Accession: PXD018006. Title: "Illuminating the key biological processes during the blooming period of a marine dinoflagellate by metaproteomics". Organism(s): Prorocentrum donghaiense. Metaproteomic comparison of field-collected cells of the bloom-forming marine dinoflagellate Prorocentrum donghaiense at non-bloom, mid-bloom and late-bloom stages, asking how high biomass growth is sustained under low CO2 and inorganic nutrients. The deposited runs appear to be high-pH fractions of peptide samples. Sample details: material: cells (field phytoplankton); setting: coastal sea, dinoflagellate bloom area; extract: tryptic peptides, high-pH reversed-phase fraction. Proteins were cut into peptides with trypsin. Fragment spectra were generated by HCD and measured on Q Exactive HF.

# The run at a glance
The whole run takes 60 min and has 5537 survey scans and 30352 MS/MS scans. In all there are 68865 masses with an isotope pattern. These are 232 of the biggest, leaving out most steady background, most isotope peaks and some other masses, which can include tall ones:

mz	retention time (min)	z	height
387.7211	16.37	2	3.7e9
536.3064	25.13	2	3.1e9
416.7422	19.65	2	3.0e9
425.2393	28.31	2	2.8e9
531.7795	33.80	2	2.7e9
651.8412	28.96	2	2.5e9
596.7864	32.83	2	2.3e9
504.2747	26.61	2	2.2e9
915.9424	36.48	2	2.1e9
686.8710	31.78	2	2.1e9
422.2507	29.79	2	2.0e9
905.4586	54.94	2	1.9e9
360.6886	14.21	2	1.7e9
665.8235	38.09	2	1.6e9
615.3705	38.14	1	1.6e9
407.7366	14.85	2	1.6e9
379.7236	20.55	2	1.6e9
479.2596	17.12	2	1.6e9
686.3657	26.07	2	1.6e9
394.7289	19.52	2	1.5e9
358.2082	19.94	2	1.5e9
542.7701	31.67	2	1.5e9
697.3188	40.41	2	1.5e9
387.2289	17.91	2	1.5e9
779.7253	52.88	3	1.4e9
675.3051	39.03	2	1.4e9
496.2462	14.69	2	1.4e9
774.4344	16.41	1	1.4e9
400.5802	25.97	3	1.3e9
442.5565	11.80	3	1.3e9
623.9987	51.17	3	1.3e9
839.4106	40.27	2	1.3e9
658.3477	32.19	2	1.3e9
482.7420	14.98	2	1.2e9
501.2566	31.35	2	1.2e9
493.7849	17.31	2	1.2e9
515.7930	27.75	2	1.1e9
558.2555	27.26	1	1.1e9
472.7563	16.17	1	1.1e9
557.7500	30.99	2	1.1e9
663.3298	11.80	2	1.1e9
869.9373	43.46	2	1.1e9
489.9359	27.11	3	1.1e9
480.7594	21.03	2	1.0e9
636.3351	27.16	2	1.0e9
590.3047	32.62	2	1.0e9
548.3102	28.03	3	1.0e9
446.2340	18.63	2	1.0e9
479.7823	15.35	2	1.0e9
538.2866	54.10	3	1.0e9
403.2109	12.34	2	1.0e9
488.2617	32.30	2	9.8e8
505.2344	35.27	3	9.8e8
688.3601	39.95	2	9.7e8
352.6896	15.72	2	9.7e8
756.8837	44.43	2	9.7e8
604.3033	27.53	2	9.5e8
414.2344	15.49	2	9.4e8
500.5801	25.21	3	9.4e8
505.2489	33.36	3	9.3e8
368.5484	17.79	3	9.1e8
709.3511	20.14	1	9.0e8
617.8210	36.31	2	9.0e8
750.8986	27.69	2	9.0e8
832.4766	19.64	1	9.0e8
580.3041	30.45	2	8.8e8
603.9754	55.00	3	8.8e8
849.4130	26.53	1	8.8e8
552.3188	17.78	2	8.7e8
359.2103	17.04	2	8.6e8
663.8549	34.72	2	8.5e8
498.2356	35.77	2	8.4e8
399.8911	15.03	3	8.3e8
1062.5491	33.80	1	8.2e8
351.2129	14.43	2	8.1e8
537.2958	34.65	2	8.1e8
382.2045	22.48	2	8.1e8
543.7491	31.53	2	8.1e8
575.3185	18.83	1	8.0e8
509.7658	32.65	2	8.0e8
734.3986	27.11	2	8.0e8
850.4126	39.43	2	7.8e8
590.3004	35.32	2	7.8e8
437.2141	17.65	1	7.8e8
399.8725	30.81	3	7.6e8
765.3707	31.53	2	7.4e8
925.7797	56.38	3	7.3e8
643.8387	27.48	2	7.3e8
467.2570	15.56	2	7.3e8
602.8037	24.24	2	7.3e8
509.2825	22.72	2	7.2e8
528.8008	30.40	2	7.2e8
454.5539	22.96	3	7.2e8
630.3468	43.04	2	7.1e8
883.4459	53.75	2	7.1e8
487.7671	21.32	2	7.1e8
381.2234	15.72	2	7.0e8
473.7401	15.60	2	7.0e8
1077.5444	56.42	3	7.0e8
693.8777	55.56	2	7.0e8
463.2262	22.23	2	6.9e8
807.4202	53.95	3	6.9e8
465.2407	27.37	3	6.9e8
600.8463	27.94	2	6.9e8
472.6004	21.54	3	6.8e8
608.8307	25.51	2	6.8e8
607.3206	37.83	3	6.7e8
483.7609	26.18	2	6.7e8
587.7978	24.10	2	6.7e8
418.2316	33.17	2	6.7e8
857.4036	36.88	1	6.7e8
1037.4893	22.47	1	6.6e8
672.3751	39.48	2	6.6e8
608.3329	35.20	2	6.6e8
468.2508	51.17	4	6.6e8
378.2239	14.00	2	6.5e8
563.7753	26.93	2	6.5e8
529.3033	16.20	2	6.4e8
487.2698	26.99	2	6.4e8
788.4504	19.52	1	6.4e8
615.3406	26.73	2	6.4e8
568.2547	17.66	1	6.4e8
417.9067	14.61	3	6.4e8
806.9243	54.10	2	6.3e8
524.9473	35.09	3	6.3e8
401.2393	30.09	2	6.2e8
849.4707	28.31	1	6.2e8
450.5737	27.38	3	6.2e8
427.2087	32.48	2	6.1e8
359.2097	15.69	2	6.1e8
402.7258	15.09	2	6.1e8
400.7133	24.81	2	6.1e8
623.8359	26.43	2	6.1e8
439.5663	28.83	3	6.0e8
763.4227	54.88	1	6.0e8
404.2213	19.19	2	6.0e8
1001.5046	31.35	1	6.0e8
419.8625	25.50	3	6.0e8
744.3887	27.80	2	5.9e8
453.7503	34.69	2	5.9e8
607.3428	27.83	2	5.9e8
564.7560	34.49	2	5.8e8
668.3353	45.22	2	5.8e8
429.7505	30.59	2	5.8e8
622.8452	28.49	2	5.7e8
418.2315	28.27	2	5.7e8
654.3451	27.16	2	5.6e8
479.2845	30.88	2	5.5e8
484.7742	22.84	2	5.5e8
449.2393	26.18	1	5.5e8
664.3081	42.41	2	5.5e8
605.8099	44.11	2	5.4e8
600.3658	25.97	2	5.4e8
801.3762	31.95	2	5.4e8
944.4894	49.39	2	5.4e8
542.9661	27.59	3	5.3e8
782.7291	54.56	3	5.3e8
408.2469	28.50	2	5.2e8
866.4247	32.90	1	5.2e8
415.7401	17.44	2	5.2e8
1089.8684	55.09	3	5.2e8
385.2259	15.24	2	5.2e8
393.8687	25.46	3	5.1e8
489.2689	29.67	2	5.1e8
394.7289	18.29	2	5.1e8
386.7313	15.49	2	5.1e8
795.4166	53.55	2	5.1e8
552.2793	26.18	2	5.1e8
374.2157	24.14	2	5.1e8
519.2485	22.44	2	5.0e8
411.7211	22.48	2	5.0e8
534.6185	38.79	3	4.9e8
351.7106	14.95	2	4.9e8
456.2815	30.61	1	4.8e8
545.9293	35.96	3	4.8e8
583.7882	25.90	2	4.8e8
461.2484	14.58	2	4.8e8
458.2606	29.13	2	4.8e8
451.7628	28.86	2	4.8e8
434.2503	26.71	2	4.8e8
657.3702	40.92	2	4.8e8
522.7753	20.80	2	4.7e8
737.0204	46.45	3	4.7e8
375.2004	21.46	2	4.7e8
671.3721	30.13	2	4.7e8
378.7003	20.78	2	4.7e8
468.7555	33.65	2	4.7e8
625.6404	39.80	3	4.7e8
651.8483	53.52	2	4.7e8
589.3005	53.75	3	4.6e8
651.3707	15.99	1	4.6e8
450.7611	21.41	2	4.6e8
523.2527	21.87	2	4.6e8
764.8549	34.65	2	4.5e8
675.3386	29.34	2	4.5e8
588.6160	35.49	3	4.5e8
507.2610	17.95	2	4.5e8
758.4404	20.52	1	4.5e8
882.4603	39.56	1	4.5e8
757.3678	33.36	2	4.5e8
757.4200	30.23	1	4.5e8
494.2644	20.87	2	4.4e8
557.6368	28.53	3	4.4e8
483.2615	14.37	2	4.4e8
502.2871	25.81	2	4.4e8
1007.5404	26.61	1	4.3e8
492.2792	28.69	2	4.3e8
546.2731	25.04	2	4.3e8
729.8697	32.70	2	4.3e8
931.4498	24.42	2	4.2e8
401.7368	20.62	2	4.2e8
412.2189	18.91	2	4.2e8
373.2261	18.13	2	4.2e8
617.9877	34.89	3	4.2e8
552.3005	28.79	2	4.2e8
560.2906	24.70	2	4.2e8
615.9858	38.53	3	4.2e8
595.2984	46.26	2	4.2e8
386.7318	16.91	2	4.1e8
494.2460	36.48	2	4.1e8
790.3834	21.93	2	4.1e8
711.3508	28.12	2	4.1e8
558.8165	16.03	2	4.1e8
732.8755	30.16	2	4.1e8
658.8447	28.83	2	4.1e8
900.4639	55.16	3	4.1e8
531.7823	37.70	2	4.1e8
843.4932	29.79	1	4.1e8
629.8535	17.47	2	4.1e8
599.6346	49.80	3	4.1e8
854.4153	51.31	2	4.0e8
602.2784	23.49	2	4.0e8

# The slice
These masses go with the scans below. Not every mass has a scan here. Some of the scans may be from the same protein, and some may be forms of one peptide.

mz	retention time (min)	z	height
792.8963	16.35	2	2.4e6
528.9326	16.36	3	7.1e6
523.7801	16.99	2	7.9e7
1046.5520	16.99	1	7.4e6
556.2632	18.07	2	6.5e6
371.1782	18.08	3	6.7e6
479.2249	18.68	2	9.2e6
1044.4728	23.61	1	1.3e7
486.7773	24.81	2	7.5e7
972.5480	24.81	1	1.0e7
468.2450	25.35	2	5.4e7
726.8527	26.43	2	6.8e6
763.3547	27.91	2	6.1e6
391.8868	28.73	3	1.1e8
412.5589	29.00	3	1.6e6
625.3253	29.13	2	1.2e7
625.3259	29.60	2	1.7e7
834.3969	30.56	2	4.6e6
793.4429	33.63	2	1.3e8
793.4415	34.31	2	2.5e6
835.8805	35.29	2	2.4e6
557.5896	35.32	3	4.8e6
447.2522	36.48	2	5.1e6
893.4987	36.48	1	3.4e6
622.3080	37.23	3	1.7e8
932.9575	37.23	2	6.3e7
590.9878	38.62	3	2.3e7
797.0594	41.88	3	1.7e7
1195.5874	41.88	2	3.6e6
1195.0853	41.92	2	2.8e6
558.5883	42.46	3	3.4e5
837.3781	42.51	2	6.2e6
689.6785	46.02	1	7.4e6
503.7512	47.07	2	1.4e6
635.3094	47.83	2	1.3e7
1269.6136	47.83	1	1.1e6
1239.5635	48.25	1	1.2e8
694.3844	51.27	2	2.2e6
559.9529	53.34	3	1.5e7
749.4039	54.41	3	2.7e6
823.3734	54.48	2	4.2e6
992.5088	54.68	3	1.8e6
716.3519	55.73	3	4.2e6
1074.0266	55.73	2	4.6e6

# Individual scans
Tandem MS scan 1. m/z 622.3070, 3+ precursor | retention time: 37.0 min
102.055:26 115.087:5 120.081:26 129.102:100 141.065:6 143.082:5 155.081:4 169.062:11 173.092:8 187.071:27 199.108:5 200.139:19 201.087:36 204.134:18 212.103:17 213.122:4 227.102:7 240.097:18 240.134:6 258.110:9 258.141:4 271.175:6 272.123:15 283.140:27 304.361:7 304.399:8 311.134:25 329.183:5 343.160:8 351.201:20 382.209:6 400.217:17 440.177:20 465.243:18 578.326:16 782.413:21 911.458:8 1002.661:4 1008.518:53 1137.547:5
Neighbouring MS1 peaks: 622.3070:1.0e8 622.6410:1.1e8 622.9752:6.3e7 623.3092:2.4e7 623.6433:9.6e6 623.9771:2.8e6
Peptide matches:
1. LANEGAETAPEGFLNFGK | 90%
From: Uncharacterized protein (PCOR1329_LOCUS65739, A0ABN9WEK3, Prorocentrum cordatum)
Peak annotations: 102.055 Imm-E, 120.081 Imm-F, 129.102 y1-H2O, 204.134 y2, 271.175 a3, 351.201 y3, 465.243 y4, 578.326 y5, 782.413 y7, 911.458 y8, 1008.518 y9

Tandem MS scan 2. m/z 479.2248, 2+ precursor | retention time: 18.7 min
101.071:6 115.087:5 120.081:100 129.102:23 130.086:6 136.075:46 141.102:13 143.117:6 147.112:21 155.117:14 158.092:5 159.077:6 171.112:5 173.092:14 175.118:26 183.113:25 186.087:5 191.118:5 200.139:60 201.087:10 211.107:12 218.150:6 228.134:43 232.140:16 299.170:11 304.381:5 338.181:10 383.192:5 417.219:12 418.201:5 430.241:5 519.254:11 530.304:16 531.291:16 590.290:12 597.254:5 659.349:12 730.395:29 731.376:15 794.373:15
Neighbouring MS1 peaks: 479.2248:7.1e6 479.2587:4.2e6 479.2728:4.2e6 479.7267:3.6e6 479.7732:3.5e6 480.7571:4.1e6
Peptide matches: no reliable match

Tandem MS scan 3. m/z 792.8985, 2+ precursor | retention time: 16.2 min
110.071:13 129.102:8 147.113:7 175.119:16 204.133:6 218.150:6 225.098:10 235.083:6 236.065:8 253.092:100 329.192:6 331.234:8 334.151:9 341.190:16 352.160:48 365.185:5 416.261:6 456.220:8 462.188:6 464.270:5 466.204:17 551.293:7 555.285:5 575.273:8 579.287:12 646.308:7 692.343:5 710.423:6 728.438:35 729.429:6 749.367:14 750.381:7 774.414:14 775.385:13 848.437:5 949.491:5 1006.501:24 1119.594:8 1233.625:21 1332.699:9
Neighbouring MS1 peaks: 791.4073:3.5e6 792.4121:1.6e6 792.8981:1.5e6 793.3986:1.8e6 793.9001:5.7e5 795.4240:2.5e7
Peptide matches:
1. DHVNLGTVGHVDHGK | 99%
From: Elongation factor Tu (PCOR1329_LOCUS41499, A0ABN9TR53, Prorocentrum cordatum)
Peak annotations: 110.071 Imm-H, 129.102 y1-H2O, 147.113 y1, 204.133 y2, 225.098 a2, 235.083 b2-H2O, 253.092 b2, 334.151 b3-H2O, 341.190 y3, 352.160 b3, 456.220 y4, 466.204 b4, 551.293 y11-H2O^2, 555.285 y5, 579.287 b5, 692.343 y6, 749.367 y7, 848.437 y8, 949.491 y9, 1006.501 y10, 1119.594 y11, 1233.625 y12, 1332.699 y13

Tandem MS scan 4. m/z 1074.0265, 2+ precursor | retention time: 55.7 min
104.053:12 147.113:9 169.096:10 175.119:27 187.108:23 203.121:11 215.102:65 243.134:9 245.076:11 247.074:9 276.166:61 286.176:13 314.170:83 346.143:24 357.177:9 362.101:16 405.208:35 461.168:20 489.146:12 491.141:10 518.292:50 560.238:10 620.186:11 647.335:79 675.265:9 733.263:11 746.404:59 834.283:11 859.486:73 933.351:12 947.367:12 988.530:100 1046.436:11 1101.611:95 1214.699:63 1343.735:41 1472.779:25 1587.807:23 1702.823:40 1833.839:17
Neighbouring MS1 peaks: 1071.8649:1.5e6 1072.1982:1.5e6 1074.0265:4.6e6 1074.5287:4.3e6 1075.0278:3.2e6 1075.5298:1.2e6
Peptide matches:
1. VDVMDDEELLELVELETR | 99%
From: Elongation factor Tu (PCOR1329_LOCUS41499, A0ABN9TR53, Prorocentrum cordatum)
Peak annotations: 104.053 Imm-M, 175.119 y1, 187.108 a2, 215.102 b2, 243.134 int EL, 245.076 int DE, 247.074 int MD, 276.166 y2, 286.176 a3, 314.170 b3, 346.143 int DVM, 362.101 int MDD, 405.208 y3, 461.168 int DVMD, 489.146 int DDEE, 491.141 int MDDE, 518.292 y4, 560.238 b5, 647.335 y5, 675.265 b6, 746.404 y6, 859.486 y7, 933.351 b8, 988.530 y8, 1046.436 b9, 1101.611 y9, 1214.699 y10, 1343.735 y11, 1472.779 y12, 1587.807 y13, 1702.823 y14

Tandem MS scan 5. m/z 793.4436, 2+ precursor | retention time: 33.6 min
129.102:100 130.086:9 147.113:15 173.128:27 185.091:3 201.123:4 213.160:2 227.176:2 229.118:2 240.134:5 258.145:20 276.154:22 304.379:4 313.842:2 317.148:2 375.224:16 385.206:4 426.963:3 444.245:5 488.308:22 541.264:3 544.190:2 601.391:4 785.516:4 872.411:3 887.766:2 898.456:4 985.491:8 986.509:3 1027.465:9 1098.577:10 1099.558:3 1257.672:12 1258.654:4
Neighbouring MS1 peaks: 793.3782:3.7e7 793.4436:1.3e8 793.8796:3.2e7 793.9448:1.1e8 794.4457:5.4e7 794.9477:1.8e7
Peptide matches:
1. SVK[+14.0157]DDQNALILVEK | 55%
2. SVKD[+14.0157]DQNALILVEK | 5%
Positional isomers that this scan does not fully resolve.
From: Uncharacterized protein (PCOR1329_LOCUS37769, A0ABN9TCK8, Prorocentrum cordatum), if the peptide is right
Peak annotations, assuming the first: 129.102 y1-H2O, 130.086 y1-NH3, 147.113 y1, 201.123 int VE-CO, 213.160 int LV, 227.176 int LI, 229.118 int VE, 258.145 y2-H2O, 276.154 y2, 375.224 y3, 444.245 b4, 488.308 y4, 541.264 b5-H2O, 601.391 y5, 785.516 y7, 872.411 b8, 985.491 b9, 1098.577 b10, 1257.672 y11

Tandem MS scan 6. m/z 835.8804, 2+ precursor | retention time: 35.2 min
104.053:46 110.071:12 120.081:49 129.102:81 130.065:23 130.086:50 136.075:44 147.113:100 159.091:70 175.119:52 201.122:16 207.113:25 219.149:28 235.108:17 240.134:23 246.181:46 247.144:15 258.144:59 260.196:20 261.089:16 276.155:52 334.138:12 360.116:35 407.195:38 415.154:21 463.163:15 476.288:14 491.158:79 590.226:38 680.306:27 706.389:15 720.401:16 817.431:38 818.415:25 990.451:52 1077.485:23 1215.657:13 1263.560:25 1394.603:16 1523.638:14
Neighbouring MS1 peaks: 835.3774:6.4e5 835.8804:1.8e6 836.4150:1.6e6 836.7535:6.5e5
Peptide matches:
1. YPSREELDSWMEK at M+1 | 90%
From: peptidylprolyl isomerase (PCOR1329_LOCUS60038, A0ABN9VSE2, Prorocentrum cordatum)
Peak annotations: 104.053 Imm-M, 129.102 y1-H2O, 130.086 y1-NH3, 136.075 Imm-Y, 147.113 y1, 159.091 Imm-W, 258.144 y2-H2O, 261.089 int ME, 276.155 y2, 407.195 y3, 680.306 y5, 990.451 b8, 1077.485 b9, 1263.560 b10, 1394.603 b11, 1523.638 b12

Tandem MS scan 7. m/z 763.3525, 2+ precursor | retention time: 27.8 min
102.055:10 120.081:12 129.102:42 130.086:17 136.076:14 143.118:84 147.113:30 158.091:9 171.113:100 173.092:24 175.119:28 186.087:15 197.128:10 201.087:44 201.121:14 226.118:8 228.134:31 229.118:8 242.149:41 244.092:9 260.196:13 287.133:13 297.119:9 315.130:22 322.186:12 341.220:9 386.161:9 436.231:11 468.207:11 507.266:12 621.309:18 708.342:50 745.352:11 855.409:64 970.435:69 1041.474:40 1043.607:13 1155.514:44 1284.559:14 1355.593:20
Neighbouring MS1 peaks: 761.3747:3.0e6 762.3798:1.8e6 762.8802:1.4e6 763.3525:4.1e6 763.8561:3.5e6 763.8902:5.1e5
Peptide matches:
1. [+43.0058]-AIAEGADFSNANFR | 80%
From: Uncharacterized protein (PCOR1329_LOCUS78623, A0ABN9XPF7, Prorocentrum cordatum), if the peptide is right
Peak annotations: 102.055 Imm-E, 120.081 Imm-F, 158.091 y1-NH3, 175.119 y1, 228.134 b2, 244.092 int GAD, 322.186 y2, 436.231 y3, 507.266 y4, 621.309 y5, 708.342 y6, 855.409 y7, 970.435 y8, 1041.474 y9

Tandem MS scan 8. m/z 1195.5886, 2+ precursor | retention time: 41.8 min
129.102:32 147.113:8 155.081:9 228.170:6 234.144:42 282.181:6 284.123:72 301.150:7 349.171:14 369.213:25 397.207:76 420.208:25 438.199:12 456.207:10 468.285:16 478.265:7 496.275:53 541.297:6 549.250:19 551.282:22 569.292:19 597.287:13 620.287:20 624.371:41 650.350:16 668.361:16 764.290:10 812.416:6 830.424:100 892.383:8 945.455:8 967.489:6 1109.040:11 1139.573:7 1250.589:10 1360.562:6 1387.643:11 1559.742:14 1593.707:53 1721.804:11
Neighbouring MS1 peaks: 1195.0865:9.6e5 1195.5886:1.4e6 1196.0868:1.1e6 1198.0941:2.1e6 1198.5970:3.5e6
Peptide matches:
1. TAPGEIVKPMDASFDPLAEGESK at M+1 | 99%
From: J domain-containing protein (PCOR1329_LOCUS24610, A0ABN9RZN1, Prorocentrum cordatum)
Peak annotations: 129.102 y1-H2O, 147.113 y1, 155.081 b2-H2O, 228.170 int VK, 234.144 y2, 282.181 int PLA, 284.123 int PGE, 397.207 int PGEI, 420.208 y4, 438.199 b5-H2O, 456.207 b5, 496.275 int PGEIV, 541.297 a6, 549.250 y5, 551.282 b6-H2O, 569.292 b6, 597.287 int PLAEGE, 620.287 y6, 624.371 int PGEIVK, 650.350 b7-H2O, 668.361 b7, 812.416 y8-H2O, 830.424 y8, 945.455 y9, 967.489 y18^2, 1109.040 y21^2, 1139.573 b11, 1250.589 y12, 1559.742 b15, 1593.707 y15, 1721.804 y16

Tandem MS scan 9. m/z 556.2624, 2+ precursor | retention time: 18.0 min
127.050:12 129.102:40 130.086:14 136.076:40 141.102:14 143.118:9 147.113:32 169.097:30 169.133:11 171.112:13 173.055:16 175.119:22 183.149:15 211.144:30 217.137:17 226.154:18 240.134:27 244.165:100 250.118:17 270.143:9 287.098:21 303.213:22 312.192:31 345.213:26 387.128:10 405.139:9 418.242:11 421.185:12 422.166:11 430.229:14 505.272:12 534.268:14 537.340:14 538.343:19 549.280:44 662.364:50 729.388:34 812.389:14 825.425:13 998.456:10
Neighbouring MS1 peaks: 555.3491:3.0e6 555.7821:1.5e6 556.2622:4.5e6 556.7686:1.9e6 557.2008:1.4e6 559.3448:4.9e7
Peptide matches:
1. GDNYLMDRK | 99%
From: Protein kinase domain-containing protein (PCOR1329_LOCUS44321, A0ABN9U1F8, Prorocentrum cordatum)
Peak annotations: 129.102 y1-H2O, 130.086 y1-NH3, 136.076 Imm-Y, 147.113 y1, 173.055 b2, 287.098 b3, 303.213 y2, 418.242 y3, 549.280 y4, 662.364 y5, 825.425 y6

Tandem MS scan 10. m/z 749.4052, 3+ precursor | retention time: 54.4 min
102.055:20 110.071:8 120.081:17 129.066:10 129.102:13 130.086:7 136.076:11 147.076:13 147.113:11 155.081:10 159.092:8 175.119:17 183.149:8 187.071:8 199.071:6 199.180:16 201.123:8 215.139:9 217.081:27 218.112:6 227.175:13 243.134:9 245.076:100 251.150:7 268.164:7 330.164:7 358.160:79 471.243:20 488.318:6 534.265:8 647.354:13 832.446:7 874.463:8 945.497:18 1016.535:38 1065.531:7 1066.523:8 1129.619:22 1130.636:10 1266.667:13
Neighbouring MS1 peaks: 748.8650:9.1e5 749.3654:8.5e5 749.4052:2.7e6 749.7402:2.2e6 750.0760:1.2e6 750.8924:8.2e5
Peptide matches:
1. DELLIGPLEHLAAQEETVIR | 99%
From: Uncharacterized protein (PCOR1329_LOCUS74079, A0ABN9XBU9, Prorocentrum cordatum)
Peak annotations: 102.055 Imm-E, 110.071 Imm-H, 155.081 int GP, 175.119 y1, 199.180 int LL-CO, 201.123 int TV, 215.139 int EL-CO, 217.081 a2, 227.175 int LL, 243.134 int EL, 245.076 b2, 251.150 int HL, 268.164 int IGP, 330.164 a3, 358.160 b3, 471.243 b4, 488.318 y4, 874.463 y7, 945.497 y8, 1016.535 y9, 1129.619 y10, 1266.667 y11

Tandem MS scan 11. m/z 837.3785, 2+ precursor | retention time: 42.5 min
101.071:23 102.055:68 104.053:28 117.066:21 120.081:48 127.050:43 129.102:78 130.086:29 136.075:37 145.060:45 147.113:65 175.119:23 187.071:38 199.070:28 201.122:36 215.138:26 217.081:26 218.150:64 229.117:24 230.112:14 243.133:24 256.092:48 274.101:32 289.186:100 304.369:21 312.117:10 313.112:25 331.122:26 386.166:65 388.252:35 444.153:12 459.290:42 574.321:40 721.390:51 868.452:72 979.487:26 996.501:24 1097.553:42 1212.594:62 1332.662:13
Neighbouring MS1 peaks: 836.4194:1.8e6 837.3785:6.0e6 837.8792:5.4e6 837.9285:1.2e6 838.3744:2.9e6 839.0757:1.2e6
Peptide matches:
1. GSEGMDTQFFDAVAAK | 99%
From: Splicing factor cactin central domain-containing protein (PCOR1329_LOCUS83320, A0ABN9Y7W7, Prorocentrum cordatum)
Peak annotations: 101.071 Imm-Q, 102.055 Imm-E, 104.053 Imm-M, 117.066 a2, 120.081 Imm-F, 127.050 b2-H2O, 129.102 y1-H2O, 130.086 y1-NH3, 145.060 b2, 147.113 y1, 187.071 int EG, 199.070 int SE-H2O, 201.122 y2-NH3, 217.081 int SE, 218.150 y2, 230.112 int TQ, 256.092 b3-H2O, 274.101 b3, 289.186 y3, 313.112 b4-H2O, 331.122 b4, 388.252 y4, 444.153 b5-H2O, 459.290 y5, 574.321 y6, 721.390 y7, 868.452 y8, 979.487 y9-NH3, 996.501 y9, 1097.553 y10, 1212.594 y11

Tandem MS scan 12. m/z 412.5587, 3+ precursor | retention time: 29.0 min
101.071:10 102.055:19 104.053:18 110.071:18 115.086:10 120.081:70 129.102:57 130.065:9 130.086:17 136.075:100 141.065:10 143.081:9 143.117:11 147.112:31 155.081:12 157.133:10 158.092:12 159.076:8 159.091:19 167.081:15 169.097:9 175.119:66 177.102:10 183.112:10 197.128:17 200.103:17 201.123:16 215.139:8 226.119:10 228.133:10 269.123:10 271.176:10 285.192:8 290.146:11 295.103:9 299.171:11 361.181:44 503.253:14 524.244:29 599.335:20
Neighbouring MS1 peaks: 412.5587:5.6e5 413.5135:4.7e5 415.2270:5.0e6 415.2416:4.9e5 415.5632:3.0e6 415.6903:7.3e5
Peptide matches:
1. KLIEDLYADR | 95%
From: Uncharacterized protein (PCOR1329_LOCUS83561, A0ABN9YCA1, Prorocentrum cordatum)
Peak annotations: 102.055 Imm-E, 136.075 Imm-Y, 158.092 y1-NH3, 175.119 y1, 290.146 y2, 361.181 y3, 524.244 y4, 599.335 b5

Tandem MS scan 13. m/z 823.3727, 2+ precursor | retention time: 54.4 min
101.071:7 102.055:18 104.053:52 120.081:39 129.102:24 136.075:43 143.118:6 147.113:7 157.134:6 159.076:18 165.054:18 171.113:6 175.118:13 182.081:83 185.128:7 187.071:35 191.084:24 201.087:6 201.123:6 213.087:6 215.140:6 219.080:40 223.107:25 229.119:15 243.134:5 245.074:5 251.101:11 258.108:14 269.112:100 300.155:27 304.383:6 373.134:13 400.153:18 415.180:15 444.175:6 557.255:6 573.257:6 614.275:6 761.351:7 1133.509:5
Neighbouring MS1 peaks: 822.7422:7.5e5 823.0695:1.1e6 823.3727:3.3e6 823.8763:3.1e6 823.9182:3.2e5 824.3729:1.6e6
Peptide matches:
1. DALDAAGFTDVGIMSY | 99%
From: Delta-aminolevulinic acid dehydratase (PCOR1329_LOCUS72525, A0ABN9X1D5, Prorocentrum cordatum)
Peak annotations: 104.053 Imm-M, 120.081 Imm-F, 136.075 Imm-Y, 143.118 int GI-CO, 157.134 int AL-CO, 159.076 a2, 171.113 int GI, 182.081 y1, 185.128 int AL, 187.071 b2, 191.084 int MS-CO, 201.123 int LD-CO, 219.080 int MS, 229.119 int LD, 251.101 y2-H2O, 258.108 int DAA, 269.112 y2, 300.155 b3, 400.153 y3, 415.180 b4, 557.255 b6, 614.275 b7, 761.351 b8, 1133.509 b12

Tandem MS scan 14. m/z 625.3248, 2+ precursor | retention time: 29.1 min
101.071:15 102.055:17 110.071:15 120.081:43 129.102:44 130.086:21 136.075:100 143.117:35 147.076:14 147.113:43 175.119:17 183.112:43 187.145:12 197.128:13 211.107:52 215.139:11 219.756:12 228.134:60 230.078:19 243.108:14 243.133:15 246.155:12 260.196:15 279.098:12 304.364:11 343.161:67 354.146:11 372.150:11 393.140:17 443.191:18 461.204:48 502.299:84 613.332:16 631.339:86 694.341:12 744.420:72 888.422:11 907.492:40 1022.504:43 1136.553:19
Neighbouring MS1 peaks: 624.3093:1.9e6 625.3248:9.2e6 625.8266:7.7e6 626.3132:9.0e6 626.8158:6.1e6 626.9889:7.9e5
Peptide matches:
1. LNDYLEGGQLK | 99%
From: Helicase ATP-binding domain-containing protein (PCOR1329_LOCUS69430, A0ABN9WSY8, Prorocentrum cordatum)
Peak annotations: 101.071 Imm-Q, 102.055 Imm-E, 129.102 y1-H2O, 130.086 y1-NH3, 136.075 Imm-Y, 147.113 y1, 211.107 b2-NH3, 215.139 int LE-CO, 228.134 b2, 230.078 int ND, 243.108 int GGQ, 243.133 int LE, 260.196 y2, 279.098 int DY, 343.161 b3, 372.150 int EGGQ, 393.140 int NDY, 502.299 y5, 613.332 y6-H2O, 631.339 y6, 744.420 y7, 907.492 y8, 1022.504 y9, 1136.553 y10

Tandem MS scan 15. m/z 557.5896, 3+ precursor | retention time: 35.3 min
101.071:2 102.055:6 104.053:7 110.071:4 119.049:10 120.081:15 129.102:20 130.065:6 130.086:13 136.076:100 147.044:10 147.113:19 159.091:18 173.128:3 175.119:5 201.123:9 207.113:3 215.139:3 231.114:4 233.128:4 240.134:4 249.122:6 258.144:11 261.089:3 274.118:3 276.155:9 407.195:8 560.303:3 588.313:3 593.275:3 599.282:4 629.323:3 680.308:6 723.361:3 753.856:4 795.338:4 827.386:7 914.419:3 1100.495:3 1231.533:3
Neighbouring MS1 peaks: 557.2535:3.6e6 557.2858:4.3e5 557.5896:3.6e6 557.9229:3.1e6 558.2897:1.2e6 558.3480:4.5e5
Peptide matches:
1. YPSREELDSWMEK at M+1 | 99%
From: peptidylprolyl isomerase (PCOR1329_LOCUS60038, A0ABN9VSE2, Prorocentrum cordatum)
Peak annotations: 102.055 Imm-E, 104.053 Imm-M, 129.102 y1-H2O, 130.086 y1-NH3, 136.076 Imm-Y, 147.113 y1, 159.091 Imm-W, 233.128 a2, 258.144 y2-H2O, 261.089 int ME, 274.118 int SW, 276.155 y2, 407.195 y3, 593.275 y4, 599.282 int PSREE, 680.308 y5, 753.856 y12^2, 795.338 y6

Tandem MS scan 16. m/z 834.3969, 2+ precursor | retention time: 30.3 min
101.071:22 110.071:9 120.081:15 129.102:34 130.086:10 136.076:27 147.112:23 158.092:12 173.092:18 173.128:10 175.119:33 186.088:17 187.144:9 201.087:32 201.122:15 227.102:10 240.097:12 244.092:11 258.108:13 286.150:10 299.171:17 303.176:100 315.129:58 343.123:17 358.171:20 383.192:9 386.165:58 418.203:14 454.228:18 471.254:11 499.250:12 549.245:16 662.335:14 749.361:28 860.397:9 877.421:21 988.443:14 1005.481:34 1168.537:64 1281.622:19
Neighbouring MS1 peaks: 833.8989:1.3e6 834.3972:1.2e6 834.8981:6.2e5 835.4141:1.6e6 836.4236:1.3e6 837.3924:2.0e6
Peptide matches:
1. AENALYQQSIMDQR at M+1 | 99%
From: Cilia- and flagella-associated protein 157 (PCOR1329_LOCUS83667, A0ABN9Y9A2, Prorocentrum cordatum)
Peak annotations: 101.071 Imm-Q, 136.076 Imm-Y, 158.092 y1-NH3, 173.092 a2, 173.128 int SI-CO, 175.119 y1, 186.088 int NA, 201.087 b2, 201.122 int SI, 244.092 int EN, 286.150 y2-NH3, 299.171 int NAL, 303.176 y2, 315.129 b3, 358.171 a4, 386.165 b4, 418.203 y3, 471.254 a5, 499.250 b5, 549.245 y4, 662.335 y5, 749.361 y6, 860.397 y7-NH3, 877.421 y7, 988.443 b9-NH3, 1168.537 y9, 1281.622 y10

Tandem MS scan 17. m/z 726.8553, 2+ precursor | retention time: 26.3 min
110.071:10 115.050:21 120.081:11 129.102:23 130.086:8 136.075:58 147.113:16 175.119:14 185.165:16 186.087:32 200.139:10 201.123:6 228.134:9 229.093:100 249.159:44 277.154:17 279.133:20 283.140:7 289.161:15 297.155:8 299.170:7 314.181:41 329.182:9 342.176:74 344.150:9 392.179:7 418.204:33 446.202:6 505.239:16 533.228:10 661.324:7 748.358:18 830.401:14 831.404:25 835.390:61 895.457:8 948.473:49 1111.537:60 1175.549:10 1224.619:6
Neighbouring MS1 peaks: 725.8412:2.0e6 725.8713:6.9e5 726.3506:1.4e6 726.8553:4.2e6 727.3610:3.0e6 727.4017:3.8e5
Peptide matches:
1. [+43.0058]-ANIYLSSKDEGGR | 85%
From: Elongation factor Tu (PCOR1329_LOCUS41499, A0ABN9TR53, Prorocentrum cordatum)
Peak annotations: 115.050 b1, 136.075 Imm-Y, 175.119 y1, 200.139 int NI-CO, 201.123 int LS, 228.134 int NI, 229.093 b2, 249.159 int IY-CO, 277.154 int IY, 289.161 y3, 314.181 a3, 342.176 b3, 418.204 y4, 505.239 b4, 533.228 y5, 661.324 y6, 748.358 y7, 835.390 y8, 948.473 y9, 1111.537 y10, 1224.619 y11

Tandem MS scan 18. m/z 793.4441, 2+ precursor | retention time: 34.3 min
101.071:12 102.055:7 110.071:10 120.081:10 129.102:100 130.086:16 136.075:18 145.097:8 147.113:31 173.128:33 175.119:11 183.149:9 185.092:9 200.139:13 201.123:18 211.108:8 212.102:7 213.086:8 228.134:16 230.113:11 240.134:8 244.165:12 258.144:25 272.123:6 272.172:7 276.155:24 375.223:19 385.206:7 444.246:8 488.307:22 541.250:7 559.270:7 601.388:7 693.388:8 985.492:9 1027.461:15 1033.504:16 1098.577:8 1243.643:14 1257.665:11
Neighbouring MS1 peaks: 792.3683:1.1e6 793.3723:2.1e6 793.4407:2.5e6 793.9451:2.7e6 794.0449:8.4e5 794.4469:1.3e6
Peptide matches: unknown

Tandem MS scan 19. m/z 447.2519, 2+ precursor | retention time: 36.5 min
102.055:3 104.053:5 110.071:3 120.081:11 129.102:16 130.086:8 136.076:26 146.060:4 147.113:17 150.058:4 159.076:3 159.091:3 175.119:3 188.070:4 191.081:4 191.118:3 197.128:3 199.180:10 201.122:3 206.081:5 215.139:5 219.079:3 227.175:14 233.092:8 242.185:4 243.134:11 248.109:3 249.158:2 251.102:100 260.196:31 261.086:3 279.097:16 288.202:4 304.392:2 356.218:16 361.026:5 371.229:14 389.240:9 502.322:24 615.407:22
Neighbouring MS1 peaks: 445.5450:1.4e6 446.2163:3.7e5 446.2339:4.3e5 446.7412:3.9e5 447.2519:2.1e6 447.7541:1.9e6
Peptide matches:
1. DYLLELK | 99%
From: CCHC-type domain-containing protein (PCOR1329_LOCUS82474, A0ABN9Y9W7, Prorocentrum cordatum)
Peak annotations: 102.055 Imm-E, 129.102 y1-H2O, 130.086 y1-NH3, 136.076 Imm-Y, 147.113 y1, 199.180 int LL-CO, 215.139 int LE-CO, 227.175 int LL, 242.185 y2-H2O, 243.134 int LE, 251.102 a2, 260.196 y2, 261.086 b2-H2O, 279.097 b2, 356.218 int LLE, 371.229 y3-H2O, 389.240 y3, 502.322 y4, 615.407 y5

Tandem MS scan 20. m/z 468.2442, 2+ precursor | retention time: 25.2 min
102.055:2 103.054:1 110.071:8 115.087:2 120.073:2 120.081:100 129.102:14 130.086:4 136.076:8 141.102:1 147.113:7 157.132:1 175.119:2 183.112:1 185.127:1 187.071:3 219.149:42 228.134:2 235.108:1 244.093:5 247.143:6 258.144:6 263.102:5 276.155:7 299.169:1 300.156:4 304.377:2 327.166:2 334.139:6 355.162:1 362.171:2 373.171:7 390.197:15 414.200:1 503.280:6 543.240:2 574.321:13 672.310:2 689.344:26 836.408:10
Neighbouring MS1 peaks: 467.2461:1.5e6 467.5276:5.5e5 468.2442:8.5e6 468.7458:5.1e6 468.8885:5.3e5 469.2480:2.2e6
Peptide matches:
1. VFDALNEK | 99%
From: Glutaredoxin domain-containing protein (PCOR1329_LOCUS70942, A0ABN9WVH4, Prorocentrum cordatum)
Peak annotations: 102.055 Imm-E, 120.081 Imm-F, 129.102 y1-H2O, 130.086 y1-NH3, 147.113 y1, 157.132 int AL-CO, 185.127 int AL, 187.071 int DA, 219.149 a2, 228.134 int LN, 235.108 int FD-CO, 244.093 int NE, 247.143 b2, 258.144 y2-H2O, 263.102 int FD, 276.155 y2, 299.169 int ALN, 300.156 int DAL, 334.139 int FDA, 362.171 b3, 373.171 y3-NH3, 390.197 y3, 414.200 int DALN, 503.280 y4, 574.321 y5, 689.344 y6, 836.408 y7

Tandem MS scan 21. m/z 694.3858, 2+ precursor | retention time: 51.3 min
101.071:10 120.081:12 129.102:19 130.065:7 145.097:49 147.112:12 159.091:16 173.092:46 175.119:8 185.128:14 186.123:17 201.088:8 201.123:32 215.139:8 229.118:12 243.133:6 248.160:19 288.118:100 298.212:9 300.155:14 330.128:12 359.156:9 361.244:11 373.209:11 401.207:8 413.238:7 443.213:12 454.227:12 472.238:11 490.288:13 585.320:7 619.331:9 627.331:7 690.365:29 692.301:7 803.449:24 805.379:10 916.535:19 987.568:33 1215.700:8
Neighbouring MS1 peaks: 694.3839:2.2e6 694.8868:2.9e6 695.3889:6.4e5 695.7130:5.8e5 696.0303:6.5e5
Peptide matches:
1. TADIALLAEEITK | 99%
From: Uncharacterized protein (PCOR1329_LOCUS62020, A0ABN9W002, Prorocentrum cordatum)
Peak annotations: 129.102 y1-H2O, 145.097 a2, 147.112 y1, 173.092 b2, 185.128 int IA, 201.088 int AE, 201.123 int DI-CO, 215.139 int IT, 229.118 int DI, 243.133 int EI, 248.160 y2, 288.118 b3, 298.212 int IAL, 300.155 int ADI, 330.128 int AEE, 361.244 y3, 373.209 a4, 401.207 b4, 413.238 int DIAL, 443.213 int LAEE, 454.227 b5-H2O, 472.238 b5, 490.288 y4, 585.320 b6, 619.331 y5, 690.365 y6, 803.449 y7, 916.535 y8, 987.568 y9

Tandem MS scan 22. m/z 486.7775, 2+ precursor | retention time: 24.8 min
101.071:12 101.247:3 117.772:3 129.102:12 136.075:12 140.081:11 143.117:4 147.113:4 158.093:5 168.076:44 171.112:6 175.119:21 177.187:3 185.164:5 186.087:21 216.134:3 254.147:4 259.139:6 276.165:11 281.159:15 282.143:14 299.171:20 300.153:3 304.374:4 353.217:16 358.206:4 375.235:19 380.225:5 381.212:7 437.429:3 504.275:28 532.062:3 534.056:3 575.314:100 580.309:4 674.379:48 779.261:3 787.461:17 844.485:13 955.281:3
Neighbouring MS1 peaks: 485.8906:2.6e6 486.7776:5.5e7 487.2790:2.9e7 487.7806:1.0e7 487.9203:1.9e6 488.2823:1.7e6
Peptide matches:
1. QGLVAEVTR | 99%
From: Uncharacterized protein (PCOR1329_LOCUS3531, A0ABN9PJE8, Prorocentrum cordatum)
Peak annotations: 101.071 a1, 143.117 int GL-CO, 158.093 a2, 168.076 b2-H2O, 171.112 int GL, 175.119 y1, 186.087 b2, 259.139 y2-NH3, 276.165 y2, 281.159 b3-H2O, 282.143 b3-NH3, 299.171 b3, 300.153 int VAE, 358.206 y3-NH3, 375.235 y3, 380.225 b4-H2O, 381.212 b4-NH3, 504.275 y4, 575.314 y5, 580.309 b6-H2O, 674.379 y6, 787.461 y7, 844.485 y8

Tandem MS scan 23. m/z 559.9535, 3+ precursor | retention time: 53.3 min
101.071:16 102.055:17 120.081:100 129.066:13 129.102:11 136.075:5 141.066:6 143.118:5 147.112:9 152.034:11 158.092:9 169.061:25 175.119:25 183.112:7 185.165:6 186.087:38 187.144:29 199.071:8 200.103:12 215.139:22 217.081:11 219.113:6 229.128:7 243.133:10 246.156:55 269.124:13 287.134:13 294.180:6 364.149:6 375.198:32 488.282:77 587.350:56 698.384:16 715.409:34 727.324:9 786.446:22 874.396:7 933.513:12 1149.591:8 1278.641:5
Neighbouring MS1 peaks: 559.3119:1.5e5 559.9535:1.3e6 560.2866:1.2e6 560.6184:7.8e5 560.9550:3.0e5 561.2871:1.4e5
Peptide matches: unassigned

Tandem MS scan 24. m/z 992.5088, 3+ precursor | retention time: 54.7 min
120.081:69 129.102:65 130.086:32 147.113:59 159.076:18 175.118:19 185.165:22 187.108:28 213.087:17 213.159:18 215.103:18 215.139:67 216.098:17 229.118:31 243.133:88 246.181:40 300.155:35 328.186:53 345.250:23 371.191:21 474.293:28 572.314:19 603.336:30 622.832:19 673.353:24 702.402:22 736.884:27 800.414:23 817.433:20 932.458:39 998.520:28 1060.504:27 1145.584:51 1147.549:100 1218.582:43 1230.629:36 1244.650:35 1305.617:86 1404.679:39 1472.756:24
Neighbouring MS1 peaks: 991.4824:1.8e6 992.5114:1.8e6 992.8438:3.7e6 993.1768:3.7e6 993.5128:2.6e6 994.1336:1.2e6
Peptide matches: unassigned

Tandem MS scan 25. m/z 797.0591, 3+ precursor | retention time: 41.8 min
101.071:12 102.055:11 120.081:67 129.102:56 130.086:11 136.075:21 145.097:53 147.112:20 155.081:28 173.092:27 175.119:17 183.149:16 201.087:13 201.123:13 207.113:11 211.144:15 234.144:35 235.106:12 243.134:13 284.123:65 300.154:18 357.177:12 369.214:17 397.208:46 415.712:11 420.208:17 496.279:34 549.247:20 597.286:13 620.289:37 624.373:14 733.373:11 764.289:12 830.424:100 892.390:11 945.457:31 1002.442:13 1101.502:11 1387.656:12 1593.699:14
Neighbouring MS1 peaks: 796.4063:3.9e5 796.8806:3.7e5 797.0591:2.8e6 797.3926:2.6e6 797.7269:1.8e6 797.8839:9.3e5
Peptide matches:
1. TAPGEIVKPMDASFDPLAEGESK | 90%
From: J domain-containing protein (PCOR1329_LOCUS24610, A0ABN9RZN1, Prorocentrum cordatum)
Peak annotations: 102.055 Imm-E, 120.081 Imm-F, 129.102 y1-H2O, 130.086 y1-NH3, 145.097 a2, 147.112 y1, 155.081 b2-H2O, 173.092 b2, 183.149 int PL-CO, 201.087 int AE, 207.113 int SF-CO, 211.144 int PL, 234.144 y2, 235.106 int SF, 243.134 int EI, 284.123 int PGE, 300.154 int GEI, 397.208 int PGEI, 415.712 y8^2, 420.208 y4, 496.279 int PGEIV, 549.247 y5, 597.286 int PLAEGE, 620.289 y6, 624.373 int PGEIVK, 733.373 y7, 830.424 y8, 945.457 y9, 1593.699 y15

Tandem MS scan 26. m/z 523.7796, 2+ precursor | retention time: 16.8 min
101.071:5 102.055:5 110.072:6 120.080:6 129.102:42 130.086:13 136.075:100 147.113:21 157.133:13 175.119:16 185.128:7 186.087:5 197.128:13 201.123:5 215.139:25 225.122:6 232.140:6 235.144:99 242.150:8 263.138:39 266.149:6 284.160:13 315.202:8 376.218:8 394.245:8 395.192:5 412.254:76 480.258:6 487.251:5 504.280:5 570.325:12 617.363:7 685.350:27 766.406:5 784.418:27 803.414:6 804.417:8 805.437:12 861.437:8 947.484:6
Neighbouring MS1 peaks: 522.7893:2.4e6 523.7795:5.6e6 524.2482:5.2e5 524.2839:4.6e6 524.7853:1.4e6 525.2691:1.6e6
Peptide matches:
1. VYVDGTPPAK | 99%
From: Cyclic nucleotide-binding domain-containing protein (PCOR1329_LOCUS39358, A0ABN9TIV1, Prorocentrum cordatum)
Peak annotations: 129.102 y1-H2O, 130.086 y1-NH3, 136.075 Imm-Y, 147.113 y1, 201.123 y2-NH3, 235.144 a2, 263.138 b2, 266.149 int PPA, 315.202 y3, 394.245 y4-H2O, 412.254 y4, 570.325 y6, 685.350 y7, 766.406 y8-H2O, 784.418 y8, 947.484 y9

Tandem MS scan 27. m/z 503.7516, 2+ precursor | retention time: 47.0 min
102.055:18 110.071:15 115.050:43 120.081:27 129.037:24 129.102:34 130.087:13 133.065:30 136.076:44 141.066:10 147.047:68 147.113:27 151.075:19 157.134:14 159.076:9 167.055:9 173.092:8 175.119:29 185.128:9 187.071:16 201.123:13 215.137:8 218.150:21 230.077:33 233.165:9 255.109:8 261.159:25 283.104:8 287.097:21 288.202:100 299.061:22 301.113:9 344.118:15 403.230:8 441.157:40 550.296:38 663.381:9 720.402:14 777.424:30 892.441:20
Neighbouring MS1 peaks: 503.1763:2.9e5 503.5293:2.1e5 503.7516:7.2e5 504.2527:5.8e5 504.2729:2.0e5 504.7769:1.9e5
Peptide matches:
1. [+43.0058]-ADGGIFDLR | 90%
From: Uncharacterized protein (PCOR1329_LOCUS78623, A0ABN9XPF7, Prorocentrum cordatum)
Peak annotations: 115.050 b1, 120.081 Imm-F, 175.119 y1, 230.077 b2, 233.165 int IF-CO, 261.159 int IF, 287.097 b3, 288.202 y2, 344.118 b4, 403.230 y3, 550.296 y4, 663.381 y5, 720.402 y6, 777.424 y7

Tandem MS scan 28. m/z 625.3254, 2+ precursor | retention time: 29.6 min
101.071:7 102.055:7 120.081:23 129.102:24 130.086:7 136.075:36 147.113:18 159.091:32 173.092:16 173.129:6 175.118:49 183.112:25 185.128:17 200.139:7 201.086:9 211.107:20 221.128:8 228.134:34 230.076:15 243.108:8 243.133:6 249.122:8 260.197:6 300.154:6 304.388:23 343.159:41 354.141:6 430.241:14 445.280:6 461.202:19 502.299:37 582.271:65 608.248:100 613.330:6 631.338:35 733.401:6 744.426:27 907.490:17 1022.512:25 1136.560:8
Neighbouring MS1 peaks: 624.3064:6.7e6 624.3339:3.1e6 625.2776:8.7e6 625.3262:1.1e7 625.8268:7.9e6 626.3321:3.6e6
The same precursor as scan 14. The peaks in common include scan 14's y1, y2, y5, y6, y7, y8, y9 and y10.
Peptide matches:
1. LNDYLEGGQLK | 99%
From: Helicase ATP-binding domain-containing protein (PCOR1329_LOCUS69430, A0ABN9WSY8, Prorocentrum cordatum)
Peak annotations: 101.071 Imm-Q, 102.055 Imm-E, 129.102 y1-H2O, 130.086 y1-NH3, 136.075 Imm-Y, 147.113 y1, 200.139 a2, 211.107 b2-NH3, 228.134 b2, 243.108 int GGQ, 260.197 y2, 300.154 int LEG, 343.159 b3, 445.280 y4, 502.299 y5, 613.330 y6-H2O, 631.338 y6, 744.426 y7, 907.490 y8, 1022.512 y9, 1136.560 y10

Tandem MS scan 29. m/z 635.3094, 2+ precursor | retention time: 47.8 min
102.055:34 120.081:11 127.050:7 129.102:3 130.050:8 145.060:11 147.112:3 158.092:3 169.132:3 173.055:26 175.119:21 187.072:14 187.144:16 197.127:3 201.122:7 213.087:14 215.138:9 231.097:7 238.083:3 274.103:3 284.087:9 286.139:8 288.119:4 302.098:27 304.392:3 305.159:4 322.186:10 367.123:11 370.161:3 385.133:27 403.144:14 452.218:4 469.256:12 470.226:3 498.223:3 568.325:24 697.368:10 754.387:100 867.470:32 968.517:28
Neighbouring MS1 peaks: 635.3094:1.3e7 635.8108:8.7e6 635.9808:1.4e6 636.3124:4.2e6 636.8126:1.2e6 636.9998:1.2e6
Peptide matches:
1. DGETLGEVFFR | 99%
From: Uncharacterized protein (PCOR1329_LOCUS65478, A0ABN9WAG1, Prorocentrum cordatum)
Peak annotations: 102.055 Imm-E, 120.081 Imm-F, 145.060 a2, 158.092 y1-NH3, 173.055 b2, 175.119 y1, 187.072 int GE, 187.144 int TL-CO, 197.127 int TL-H2O, 213.087 int ET-H2O, 215.138 int TL, 231.097 int ET, 274.103 a3, 284.087 b3-H2O, 286.139 int GEV, 288.119 int GET, 302.098 b3, 305.159 y2-NH3, 322.186 y2, 385.133 b4-H2O, 403.144 b4, 469.256 y3, 498.223 b5-H2O, 568.325 y4, 697.368 y5, 754.387 y6, 867.470 y7, 968.517 y8

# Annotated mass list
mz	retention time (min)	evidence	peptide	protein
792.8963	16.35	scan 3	DHVNLGTVGHVDHGK	Elongation factor Tu (A0ABN9TR53)
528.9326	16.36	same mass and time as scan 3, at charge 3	DHVNLGTVGHVDHGK	Elongation factor Tu (A0ABN9TR53)
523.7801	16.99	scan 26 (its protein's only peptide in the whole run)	VYVDGTPPAK	Cyclic nucleotide-binding domain-containing protein (A0ABN9TIV1) (rests on one peptide)
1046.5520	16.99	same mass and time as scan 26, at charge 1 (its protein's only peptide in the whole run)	VYVDGTPPAK	Cyclic nucleotide-binding domain-containing protein (A0ABN9TIV1) (rests on one peptide)
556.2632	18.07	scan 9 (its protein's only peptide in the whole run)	GDNYLMDRK	Protein kinase domain-containing protein (A0ABN9U1F8) (rests on one peptide)
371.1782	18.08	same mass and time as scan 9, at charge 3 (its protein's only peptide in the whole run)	GDNYLMDRK	Protein kinase domain-containing protein (A0ABN9U1F8) (rests on one peptide)
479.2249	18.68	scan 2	unlabelled	-
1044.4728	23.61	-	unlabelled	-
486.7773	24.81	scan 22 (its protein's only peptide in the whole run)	QGLVAEVTR	Uncharacterized protein (A0ABN9PJE8) (rests on one peptide)
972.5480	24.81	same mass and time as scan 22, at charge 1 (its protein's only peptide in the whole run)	QGLVAEVTR	Uncharacterized protein (A0ABN9PJE8) (rests on one peptide)
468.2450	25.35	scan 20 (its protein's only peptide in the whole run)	VFDALNEK	Glutaredoxin domain-containing protein (A0ABN9WVH4) (rests on one peptide)
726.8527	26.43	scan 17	[+43.0058]-ANIYLSSKDEGGR	Elongation factor Tu (A0ABN9TR53)
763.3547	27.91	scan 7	[+43.0058]-AIAEGADFSNANFR (uncertain)	Uncharacterized protein (A0ABN9XPF7), if the peptide is right
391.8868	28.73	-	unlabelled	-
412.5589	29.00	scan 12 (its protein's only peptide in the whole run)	KLIEDLYADR	Uncharacterized protein (A0ABN9YCA1) (rests on one peptide)
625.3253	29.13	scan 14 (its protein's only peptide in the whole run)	LNDYLEGGQLK	Helicase ATP-binding domain-containing protein (A0ABN9WSY8) (rests on one peptide)
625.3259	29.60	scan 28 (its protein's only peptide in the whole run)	LNDYLEGGQLK	Helicase ATP-binding domain-containing protein (A0ABN9WSY8) (rests on one peptide)
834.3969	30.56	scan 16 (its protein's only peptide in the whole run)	AENALYQQSIMDQR at M+1	Cilia- and flagella-associated protein 157 (A0ABN9Y9A2) (rests on one peptide)
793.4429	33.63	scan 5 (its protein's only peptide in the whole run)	SVK[+14.0157]DDQNALILVEK (uncertain)	Uncharacterized protein (A0ABN9TCK8), if the peptide is right (rests on one peptide)
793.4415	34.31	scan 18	unlabelled	-
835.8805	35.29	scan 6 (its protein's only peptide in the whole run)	YPSREELDSWMEK at M+1	peptidylprolyl isomerase (A0ABN9VSE2) (rests on one peptide)
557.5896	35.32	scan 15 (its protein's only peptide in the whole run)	YPSREELDSWMEK at M+1	peptidylprolyl isomerase (A0ABN9VSE2) (rests on one peptide)
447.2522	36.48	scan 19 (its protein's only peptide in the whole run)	DYLLELK	CCHC-type domain-containing protein (A0ABN9Y9W7) (rests on one peptide)
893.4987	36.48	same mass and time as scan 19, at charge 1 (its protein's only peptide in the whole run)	DYLLELK	CCHC-type domain-containing protein (A0ABN9Y9W7) (rests on one peptide)
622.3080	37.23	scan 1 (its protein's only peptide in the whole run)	LANEGAETAPEGFLNFGK	Uncharacterized protein (A0ABN9WEK3) (rests on one peptide)
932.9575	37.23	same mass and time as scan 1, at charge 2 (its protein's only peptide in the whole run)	LANEGAETAPEGFLNFGK	Uncharacterized protein (A0ABN9WEK3) (rests on one peptide)
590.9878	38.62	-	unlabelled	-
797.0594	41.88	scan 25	TAPGEIVKPMDASFDPLAEGESK	J domain-containing protein (A0ABN9RZN1)
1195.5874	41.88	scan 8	TAPGEIVKPMDASFDPLAEGESK at M+1	J domain-containing protein (A0ABN9RZN1)
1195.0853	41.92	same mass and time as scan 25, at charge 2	TAPGEIVKPMDASFDPLAEGESK	J domain-containing protein (A0ABN9RZN1)
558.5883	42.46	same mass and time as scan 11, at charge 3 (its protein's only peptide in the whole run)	GSEGMDTQFFDAVAAK	Splicing factor cactin central domain-containing protein (A0ABN9Y7W7) (rests on one peptide)
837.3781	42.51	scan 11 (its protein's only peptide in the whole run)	GSEGMDTQFFDAVAAK	Splicing factor cactin central domain-containing protein (A0ABN9Y7W7) (rests on one peptide)
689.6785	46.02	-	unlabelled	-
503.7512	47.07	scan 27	[+43.0058]-ADGGIFDLR	Uncharacterized protein (A0ABN9XPF7)
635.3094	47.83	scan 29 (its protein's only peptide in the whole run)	DGETLGEVFFR	Uncharacterized protein (A0ABN9WAG1) (rests on one peptide)
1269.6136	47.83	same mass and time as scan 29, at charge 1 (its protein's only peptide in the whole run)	DGETLGEVFFR	Uncharacterized protein (A0ABN9WAG1) (rests on one peptide)
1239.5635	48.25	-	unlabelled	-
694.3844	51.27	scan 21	TADIALLAEEITK	Uncharacterized protein (A0ABN9W002)
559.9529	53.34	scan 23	unlabelled	-
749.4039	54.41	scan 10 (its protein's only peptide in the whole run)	DELLIGPLEHLAAQEETVIR	Uncharacterized protein (A0ABN9XBU9) (rests on one peptide)
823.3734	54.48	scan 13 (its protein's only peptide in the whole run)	DALDAAGFTDVGIMSY	Delta-aminolevulinic acid dehydratase (A0ABN9X1D5) (rests on one peptide)
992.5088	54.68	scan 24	unlabelled	-
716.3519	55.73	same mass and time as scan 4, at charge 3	VDVMDDEELLELVELETR	Elongation factor Tu (A0ABN9TR53)
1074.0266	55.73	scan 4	VDVMDDEELLELVELETR	Elongation factor Tu (A0ABN9TR53)

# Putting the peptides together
- Scans 3, 4 and 17: 3 peptides of Elongation factor Tu (PCOR1329_LOCUS41499, A0ABN9TR53, Prorocentrum cordatum). These scans cover residues 1437-1451, 1567-1584 and 1747-1759 of its 1838 residues.